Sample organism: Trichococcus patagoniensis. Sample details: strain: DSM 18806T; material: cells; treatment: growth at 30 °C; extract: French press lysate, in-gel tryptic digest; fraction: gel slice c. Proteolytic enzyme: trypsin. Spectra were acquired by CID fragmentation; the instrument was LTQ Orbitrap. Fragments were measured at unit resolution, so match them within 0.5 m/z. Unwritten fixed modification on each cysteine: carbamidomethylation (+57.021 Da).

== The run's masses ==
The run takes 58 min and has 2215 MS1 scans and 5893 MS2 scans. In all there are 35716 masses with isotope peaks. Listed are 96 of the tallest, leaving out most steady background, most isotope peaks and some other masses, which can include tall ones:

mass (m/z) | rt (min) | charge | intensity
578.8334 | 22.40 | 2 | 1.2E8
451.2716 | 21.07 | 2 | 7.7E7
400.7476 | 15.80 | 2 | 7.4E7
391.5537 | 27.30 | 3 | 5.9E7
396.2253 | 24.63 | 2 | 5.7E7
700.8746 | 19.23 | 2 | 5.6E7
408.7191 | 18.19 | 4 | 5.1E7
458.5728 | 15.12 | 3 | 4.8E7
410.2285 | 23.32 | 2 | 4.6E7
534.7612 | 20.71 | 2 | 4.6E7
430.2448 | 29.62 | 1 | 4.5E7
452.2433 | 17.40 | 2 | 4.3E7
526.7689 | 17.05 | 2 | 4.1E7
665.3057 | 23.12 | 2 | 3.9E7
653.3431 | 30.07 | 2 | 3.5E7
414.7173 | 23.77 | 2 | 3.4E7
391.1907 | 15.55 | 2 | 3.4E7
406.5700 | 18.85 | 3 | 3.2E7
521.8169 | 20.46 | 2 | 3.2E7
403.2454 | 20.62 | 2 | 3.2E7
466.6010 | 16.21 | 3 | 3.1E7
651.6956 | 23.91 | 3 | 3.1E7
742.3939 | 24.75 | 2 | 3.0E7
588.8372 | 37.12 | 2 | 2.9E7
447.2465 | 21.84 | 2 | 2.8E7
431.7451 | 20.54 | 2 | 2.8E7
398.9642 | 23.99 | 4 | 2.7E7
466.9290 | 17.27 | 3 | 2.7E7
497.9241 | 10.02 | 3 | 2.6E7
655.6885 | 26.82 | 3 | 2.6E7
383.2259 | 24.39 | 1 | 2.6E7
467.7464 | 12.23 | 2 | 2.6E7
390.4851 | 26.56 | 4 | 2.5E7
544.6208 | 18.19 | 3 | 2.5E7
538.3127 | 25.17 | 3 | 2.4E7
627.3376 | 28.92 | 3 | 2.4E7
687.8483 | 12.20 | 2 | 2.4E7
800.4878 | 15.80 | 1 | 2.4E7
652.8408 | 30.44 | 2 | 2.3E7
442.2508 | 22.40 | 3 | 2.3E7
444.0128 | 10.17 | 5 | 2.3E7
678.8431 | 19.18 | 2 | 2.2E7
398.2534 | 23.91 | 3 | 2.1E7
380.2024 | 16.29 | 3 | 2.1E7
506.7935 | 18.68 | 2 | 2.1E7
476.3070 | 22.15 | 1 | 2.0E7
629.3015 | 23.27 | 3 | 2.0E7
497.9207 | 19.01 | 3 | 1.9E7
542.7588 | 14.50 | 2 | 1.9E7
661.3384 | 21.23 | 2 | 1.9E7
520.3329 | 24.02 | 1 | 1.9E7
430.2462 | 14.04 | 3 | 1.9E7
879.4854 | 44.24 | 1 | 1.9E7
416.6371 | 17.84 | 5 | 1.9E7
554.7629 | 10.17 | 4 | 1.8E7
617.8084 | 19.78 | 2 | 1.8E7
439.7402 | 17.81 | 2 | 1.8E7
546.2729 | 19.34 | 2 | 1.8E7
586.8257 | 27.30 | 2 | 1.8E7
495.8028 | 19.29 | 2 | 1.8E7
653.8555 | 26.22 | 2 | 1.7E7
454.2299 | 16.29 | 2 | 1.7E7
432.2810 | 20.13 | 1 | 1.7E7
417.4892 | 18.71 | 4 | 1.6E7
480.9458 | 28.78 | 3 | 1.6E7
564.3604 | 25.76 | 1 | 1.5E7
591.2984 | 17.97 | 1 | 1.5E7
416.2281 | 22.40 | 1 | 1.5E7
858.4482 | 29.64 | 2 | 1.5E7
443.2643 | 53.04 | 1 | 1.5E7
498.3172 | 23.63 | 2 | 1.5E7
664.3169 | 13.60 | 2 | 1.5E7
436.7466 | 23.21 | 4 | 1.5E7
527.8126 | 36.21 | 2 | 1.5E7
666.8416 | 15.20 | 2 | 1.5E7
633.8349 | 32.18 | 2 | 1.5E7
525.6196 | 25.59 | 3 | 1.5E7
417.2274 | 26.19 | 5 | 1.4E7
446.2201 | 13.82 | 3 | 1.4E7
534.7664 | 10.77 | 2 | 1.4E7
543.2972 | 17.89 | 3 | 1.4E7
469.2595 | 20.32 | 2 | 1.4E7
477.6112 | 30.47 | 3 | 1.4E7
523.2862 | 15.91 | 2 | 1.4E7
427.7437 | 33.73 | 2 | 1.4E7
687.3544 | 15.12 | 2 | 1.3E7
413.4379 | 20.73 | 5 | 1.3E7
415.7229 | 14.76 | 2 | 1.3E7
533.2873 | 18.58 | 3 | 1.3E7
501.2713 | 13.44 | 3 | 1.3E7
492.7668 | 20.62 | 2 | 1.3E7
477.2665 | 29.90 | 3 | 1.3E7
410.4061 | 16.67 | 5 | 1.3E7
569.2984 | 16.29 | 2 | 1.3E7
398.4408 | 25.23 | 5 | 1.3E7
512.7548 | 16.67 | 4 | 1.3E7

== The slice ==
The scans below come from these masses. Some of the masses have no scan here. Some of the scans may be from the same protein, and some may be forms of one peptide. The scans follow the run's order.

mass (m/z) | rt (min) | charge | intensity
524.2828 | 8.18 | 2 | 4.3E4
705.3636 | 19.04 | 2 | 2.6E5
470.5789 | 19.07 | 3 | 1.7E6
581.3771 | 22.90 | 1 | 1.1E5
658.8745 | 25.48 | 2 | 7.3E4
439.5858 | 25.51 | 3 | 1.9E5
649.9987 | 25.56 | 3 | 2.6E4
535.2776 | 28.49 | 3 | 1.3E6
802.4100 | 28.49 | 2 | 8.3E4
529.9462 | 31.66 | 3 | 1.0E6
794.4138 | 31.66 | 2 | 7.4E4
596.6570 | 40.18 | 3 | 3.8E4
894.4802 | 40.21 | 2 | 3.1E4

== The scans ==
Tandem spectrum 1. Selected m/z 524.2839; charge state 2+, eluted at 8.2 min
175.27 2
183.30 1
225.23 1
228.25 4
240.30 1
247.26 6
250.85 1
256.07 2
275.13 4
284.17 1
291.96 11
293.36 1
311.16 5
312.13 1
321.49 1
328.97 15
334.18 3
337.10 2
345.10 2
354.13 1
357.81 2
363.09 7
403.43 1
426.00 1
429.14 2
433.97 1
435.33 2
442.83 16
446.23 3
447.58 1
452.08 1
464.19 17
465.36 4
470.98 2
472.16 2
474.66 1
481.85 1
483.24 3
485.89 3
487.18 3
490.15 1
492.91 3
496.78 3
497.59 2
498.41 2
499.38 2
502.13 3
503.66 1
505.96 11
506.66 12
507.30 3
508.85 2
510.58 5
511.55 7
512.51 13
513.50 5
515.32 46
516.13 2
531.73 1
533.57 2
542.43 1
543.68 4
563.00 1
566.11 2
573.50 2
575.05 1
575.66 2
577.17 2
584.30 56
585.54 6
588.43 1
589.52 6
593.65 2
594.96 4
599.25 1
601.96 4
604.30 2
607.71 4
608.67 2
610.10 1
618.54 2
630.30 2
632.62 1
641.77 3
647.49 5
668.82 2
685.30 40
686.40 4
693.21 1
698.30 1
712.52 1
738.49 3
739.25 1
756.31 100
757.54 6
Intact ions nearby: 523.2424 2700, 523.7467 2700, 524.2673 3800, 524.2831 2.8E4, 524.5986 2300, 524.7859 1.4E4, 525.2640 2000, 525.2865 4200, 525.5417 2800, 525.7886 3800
Possible identities:
  YKATPGTGPR (confidence 99%)
Source protein: 6-phosphogluconolactonase (C8U37_105129, A0A2T5IN36)
Labelled peaks: b2-17 (275.13), b2 (291.96), y3-18 (311.16), y3 (328.97), b3 (363.09), y9(2+) (442.83), b4-18 (446.23), b4 (464.19), b4 M+1 (465.36), y5 (487.18), precursor-18(2+) (515.32), y6 (584.30), y7 (685.30), y7 M+1 (686.40), y8 (756.31)

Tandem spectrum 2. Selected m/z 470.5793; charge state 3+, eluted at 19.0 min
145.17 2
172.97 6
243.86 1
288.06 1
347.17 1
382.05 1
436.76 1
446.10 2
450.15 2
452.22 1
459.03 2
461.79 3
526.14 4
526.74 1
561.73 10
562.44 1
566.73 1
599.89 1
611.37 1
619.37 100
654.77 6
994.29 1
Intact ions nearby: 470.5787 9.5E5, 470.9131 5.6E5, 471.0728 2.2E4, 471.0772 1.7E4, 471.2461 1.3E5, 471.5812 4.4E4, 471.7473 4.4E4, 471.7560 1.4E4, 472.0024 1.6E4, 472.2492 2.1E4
Possible identities:
  TADACGAHGVIIPK (confidence 99%)
Source protein: 23S rRNA (Guanosine2251-2'-O)-methyltransferase (C8U37_11167, A0A2T5IJJ1)
Labelled peaks: b2 (172.97), b10-18(2+) (461.79), y10(2+) (526.14), y11(2+) (561.73), y12(2+) (619.37), y13(2+) (654.77)

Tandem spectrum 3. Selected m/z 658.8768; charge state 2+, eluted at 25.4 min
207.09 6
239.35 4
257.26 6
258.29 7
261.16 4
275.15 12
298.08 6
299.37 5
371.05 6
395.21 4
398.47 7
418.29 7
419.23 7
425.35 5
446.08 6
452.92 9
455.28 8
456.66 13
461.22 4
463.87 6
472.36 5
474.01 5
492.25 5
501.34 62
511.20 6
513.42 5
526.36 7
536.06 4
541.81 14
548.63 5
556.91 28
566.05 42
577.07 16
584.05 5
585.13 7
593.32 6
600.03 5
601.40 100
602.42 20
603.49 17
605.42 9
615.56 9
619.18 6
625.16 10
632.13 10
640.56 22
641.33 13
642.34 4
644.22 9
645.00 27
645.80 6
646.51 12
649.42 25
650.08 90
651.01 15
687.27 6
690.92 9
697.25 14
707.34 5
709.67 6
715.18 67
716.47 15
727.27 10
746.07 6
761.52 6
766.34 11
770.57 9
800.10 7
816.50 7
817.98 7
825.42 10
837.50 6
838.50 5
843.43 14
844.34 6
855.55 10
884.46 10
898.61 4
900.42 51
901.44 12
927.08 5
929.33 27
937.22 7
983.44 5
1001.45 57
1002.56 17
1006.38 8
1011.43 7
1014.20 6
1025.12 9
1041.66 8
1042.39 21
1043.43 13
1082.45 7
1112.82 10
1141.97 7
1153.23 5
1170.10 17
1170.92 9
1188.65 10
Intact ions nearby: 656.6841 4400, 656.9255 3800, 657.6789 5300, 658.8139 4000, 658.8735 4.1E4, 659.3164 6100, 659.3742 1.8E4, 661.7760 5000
Possible identities:
  DAETGKLTLLQK (confidence 99%)
Source protein: 6-phosphogluconolactonase (C8U37_105129, A0A2T5IN36)
Labelled peaks: y2 (275.15), b3-18 (298.08), y3-17 (371.05), a5 (446.08), b5 (474.01), y4 or y9(2+) (501.34), y10(2+) (566.05), b6-18 (584.05), y11(2+) (601.40), precursor-18(2+) (650.08), b7-18 or y6-18 (697.25), b7 or y6 (715.18), y7-18 (825.42), y7 (843.43), y7 M+1 (844.34), y8 (900.42), y8 M+1 (901.44), b9 (929.33), y9-18 (983.44), y9 (1001.45), y9 M+1 (1002.56), b10 (1042.39), b10 M+1 (1043.43)

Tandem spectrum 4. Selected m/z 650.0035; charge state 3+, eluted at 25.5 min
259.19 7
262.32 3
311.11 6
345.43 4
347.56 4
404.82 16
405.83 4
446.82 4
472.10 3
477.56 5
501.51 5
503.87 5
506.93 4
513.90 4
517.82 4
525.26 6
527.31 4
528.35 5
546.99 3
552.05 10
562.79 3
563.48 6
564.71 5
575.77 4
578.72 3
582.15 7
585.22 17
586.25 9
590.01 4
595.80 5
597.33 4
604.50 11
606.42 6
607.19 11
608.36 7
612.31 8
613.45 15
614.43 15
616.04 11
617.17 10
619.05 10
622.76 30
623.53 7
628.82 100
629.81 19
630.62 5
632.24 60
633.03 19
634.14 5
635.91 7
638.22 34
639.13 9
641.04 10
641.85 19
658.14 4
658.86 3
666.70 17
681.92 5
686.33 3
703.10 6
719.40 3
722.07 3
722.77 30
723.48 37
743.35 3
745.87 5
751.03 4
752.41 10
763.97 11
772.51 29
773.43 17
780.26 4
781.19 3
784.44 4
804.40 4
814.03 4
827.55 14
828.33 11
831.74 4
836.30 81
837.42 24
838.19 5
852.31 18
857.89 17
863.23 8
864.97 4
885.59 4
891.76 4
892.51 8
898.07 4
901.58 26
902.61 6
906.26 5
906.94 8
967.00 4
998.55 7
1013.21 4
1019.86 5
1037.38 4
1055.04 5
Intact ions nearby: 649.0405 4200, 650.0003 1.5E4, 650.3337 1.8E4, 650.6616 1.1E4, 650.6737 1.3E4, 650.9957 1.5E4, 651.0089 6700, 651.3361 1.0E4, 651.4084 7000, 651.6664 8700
Possible identities:
  M(ox)EQVLYLGSYTKRESK (confidence 99%)
Source protein: 6-phosphogluconolactonase (C8U37_105129, A0A2T5IN36)
Labelled peaks: y10(2+) (585.22), y11(2+) (666.70), y12(2+) (722.77), a6 (752.41), y13(2+) (772.51), b6 (780.26), y14(2+) (836.30), b14(2+) (857.89), y8 (998.55)

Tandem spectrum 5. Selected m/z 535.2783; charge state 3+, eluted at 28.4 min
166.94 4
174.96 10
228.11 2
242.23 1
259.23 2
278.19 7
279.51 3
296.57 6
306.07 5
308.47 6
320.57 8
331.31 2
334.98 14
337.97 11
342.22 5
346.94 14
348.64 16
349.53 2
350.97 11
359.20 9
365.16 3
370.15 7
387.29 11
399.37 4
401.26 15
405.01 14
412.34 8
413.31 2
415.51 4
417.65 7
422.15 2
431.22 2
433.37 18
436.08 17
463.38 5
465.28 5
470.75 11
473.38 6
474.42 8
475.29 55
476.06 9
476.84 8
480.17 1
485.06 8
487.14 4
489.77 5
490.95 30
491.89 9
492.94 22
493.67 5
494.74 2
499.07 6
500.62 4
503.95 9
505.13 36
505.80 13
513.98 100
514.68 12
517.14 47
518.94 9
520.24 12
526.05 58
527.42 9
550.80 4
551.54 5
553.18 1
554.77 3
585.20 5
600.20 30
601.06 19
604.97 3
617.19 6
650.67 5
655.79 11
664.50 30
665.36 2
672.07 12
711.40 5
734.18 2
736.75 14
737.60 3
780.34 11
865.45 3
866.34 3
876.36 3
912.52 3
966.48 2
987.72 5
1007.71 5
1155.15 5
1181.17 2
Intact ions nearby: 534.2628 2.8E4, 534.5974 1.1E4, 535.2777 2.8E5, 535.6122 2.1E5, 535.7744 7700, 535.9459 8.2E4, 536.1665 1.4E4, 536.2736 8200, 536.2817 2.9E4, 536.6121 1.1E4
Compared with scan 4, the neutral mass is about 344.18 Da lighter. The peaks in common include that scan's b6. Moved by the same mass, divided by the ion's charge: that scan's y12(2+) to 550.80 (y9(2+) here), y14(2+) to 664.50 (y11(2+) here).
Possible identities:
  M(ox)EQVLYLGSYTKR (confidence 90%)
Source protein: 6-phosphogluconolactonase (C8U37_105129, A0A2T5IN36)
Labelled peaks: y1 (174.96), y3-17 or b3-18 (387.29), b3 (405.01), b8(2+) (475.29), b4-17 (487.14), y9(2+) (550.80), y10(2+) or b5-17 (600.20), b5 (617.19), y11(2+) (664.50), y6 (711.40), b6 (780.34), y8 (987.72)

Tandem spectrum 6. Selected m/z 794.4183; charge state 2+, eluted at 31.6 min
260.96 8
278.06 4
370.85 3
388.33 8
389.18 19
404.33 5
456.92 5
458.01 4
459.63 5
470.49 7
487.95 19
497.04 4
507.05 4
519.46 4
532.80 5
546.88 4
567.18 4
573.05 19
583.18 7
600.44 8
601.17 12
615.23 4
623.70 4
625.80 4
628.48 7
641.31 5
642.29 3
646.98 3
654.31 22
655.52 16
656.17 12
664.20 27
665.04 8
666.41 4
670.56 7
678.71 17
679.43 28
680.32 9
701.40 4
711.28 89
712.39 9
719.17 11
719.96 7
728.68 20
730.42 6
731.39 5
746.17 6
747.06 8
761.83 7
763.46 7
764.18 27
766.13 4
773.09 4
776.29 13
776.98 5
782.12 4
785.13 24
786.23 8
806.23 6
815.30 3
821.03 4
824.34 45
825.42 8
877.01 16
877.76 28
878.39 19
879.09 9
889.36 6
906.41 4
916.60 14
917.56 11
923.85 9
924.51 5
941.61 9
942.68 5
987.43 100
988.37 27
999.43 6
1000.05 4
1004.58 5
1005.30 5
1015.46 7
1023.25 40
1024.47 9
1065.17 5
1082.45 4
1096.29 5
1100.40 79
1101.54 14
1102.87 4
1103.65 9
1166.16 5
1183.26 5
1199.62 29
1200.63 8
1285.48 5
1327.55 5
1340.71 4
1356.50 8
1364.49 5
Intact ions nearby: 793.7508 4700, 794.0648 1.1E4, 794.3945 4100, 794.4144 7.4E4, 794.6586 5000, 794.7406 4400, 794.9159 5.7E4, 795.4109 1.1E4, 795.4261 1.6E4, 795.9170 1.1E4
Compared with scan 5, this peptide measures about 15.99 Da lighter. The peaks in common include that scan's y6, y8 and y11(2+). Shifted by that mass: scan 5's b3 to 389.18, b5 to 601.17, b6 to 764.18.
Possible identities:
  MEQVLYLGSYTKR (confidence 99%)
Source protein: 6-phosphogluconolactonase (C8U37_105129, A0A2T5IN36)
Labelled peaks: b2 (260.96), b3 (389.18), b4 (487.95), y4 (567.18), b5-18 (583.18), y10(2+) (600.44), b5 (601.17), y5 (654.31), y11(2+) (664.20), y6 (711.28), y6 M+1 (712.39), b6-18 (746.17), b6 (764.18), precursor-18(2+) (785.13), y7 (824.34), y7 M+1 (825.42), y8 (987.43), y8 M+1 (988.37), y9-18 (1082.45), y9 (1100.40), y9 M+1 (1101.54), y10 (1199.62), y10 M+1 (1200.63), b11 (1285.48), y11 (1327.55)

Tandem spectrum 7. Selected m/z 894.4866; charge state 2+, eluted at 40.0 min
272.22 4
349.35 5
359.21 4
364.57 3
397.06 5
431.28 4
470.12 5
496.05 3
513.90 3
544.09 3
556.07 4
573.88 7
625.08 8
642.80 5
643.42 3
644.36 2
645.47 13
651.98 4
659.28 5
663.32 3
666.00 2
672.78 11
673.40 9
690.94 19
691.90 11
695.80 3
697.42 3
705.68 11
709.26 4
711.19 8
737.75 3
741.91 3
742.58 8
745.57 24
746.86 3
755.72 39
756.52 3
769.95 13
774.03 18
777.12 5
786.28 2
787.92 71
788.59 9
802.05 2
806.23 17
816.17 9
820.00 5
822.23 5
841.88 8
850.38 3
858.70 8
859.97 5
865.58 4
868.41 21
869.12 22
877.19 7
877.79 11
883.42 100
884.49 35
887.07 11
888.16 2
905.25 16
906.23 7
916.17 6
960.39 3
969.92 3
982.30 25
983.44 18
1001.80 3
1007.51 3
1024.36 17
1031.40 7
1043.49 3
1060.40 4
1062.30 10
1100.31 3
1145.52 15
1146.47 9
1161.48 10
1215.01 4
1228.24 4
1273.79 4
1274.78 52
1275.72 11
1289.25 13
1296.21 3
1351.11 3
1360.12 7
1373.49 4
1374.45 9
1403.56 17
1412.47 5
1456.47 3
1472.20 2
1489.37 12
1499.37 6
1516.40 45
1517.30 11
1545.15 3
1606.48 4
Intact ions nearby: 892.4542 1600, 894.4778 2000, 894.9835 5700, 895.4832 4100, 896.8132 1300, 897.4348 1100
Possible identities:
  TLSLVEYVPTEGNIPR (confidence 99%)
Source protein: 6-phosphogluconolactonase (C8U37_105129, A0A2T5IN36)
Labelled peaks: b4-18 (397.06), b5-18 (496.05), y5 (556.07), b6-18 (625.08), y7 (786.28), b7 (806.23), y8 (883.42), y8 M+1 (884.49), b8 (905.25), b8 M+1 (906.23), y9 (982.30), y9 M+1 (983.44), y10 (1145.52), y10 M+1 (1146.47), y11 (1274.78), y11 M+1 (1275.72), b12 (1289.25), y12 (1373.49), b13 (1403.56), b14 (1516.40), b14 M+1 (1517.30)

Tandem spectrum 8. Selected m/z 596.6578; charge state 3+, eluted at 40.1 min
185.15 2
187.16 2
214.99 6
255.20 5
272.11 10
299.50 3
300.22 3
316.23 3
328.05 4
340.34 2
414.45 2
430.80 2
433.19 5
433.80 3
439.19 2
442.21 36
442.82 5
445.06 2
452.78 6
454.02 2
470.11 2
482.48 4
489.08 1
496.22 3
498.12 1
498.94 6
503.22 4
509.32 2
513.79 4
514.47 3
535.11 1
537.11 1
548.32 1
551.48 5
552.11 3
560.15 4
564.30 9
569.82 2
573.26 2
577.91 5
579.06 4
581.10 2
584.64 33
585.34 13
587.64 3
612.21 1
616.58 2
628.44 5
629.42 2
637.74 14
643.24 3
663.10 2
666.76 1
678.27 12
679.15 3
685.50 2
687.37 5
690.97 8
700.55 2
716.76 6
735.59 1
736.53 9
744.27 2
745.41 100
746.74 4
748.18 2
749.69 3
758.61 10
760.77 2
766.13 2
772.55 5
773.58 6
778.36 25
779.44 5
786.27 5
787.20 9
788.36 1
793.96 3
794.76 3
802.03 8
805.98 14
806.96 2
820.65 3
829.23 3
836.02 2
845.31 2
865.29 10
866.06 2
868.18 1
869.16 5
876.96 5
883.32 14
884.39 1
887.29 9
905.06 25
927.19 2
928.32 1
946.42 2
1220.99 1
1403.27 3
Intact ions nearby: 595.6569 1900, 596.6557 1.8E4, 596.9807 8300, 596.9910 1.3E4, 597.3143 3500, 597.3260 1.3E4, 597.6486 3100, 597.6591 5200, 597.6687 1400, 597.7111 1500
Same neutral mass as scan 7, in a different charge state and at about the same time. Shared peaks include that scan's b7, b8, y7 and y8.
Possible identities:
  TLSLVEYVPTEGNIPR (confidence 99%)
Source protein: 6-phosphogluconolactonase (C8U37_105129, A0A2T5IN36)
Labelled peaks: b2 (214.99), y2 (272.11), y8(2+) (442.21), y4 (498.94), b10(2+) (552.11), y10-18(2+) (564.30), y10(2+) (573.26), y11(2+) (637.74), b6 (643.24), y12-18(2+) (678.27), y12(2+) (687.37), b14(2+) (758.61), y14-18(2+) or a7 (778.36), y7 (786.27), y14(2+) (787.20), b7 (805.98), b7 M+1 (806.96), y8-18 (865.29), y8 (883.32), y8 M+1 (884.39), b8-18 (887.29), b8 (905.06)

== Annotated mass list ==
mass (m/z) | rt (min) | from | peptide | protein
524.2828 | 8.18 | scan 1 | YKATPGTGPR | 6-phosphogluconolactonase (A0A2T5IN36)
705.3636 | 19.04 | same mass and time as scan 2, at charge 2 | TADACGAHGVIIPK | 23S rRNA (Guanosine2251-2'-O)-methyltransferase (A0A2T5IJJ1)
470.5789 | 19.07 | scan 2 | TADACGAHGVIIPK | 23S rRNA (Guanosine2251-2'-O)-methyltransferase (A0A2T5IJJ1)
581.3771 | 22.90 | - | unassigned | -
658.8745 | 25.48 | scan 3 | DAETGKLTLLQK | 6-phosphogluconolactonase (A0A2T5IN36)
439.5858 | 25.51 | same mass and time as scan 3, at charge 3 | DAETGKLTLLQK | 6-phosphogluconolactonase (A0A2T5IN36)
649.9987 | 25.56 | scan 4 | M(ox)EQVLYLGSYTKRESK | 6-phosphogluconolactonase (A0A2T5IN36)
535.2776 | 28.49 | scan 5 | M(ox)EQVLYLGSYTKR | 6-phosphogluconolactonase (A0A2T5IN36)
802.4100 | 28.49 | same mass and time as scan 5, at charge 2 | M(ox)EQVLYLGSYTKR | 6-phosphogluconolactonase (A0A2T5IN36)
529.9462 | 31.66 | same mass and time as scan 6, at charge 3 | MEQVLYLGSYTKR | 6-phosphogluconolactonase (A0A2T5IN36)
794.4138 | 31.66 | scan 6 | MEQVLYLGSYTKR | 6-phosphogluconolactonase (A0A2T5IN36)
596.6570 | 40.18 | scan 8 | TLSLVEYVPTEGNIPR | 6-phosphogluconolactonase (A0A2T5IN36)
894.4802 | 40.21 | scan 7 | TLSLVEYVPTEGNIPR | 6-phosphogluconolactonase (A0A2T5IN36)

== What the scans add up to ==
- Scans 1, 3, 4, 5, 6, 7 and 8: 5 peptides of 6-phosphogluconolactonase (C8U37_105129, A0A2T5IN36). These scans cover residues 1-16, 184-193, 278-293 and 320-331 of its 343 residues.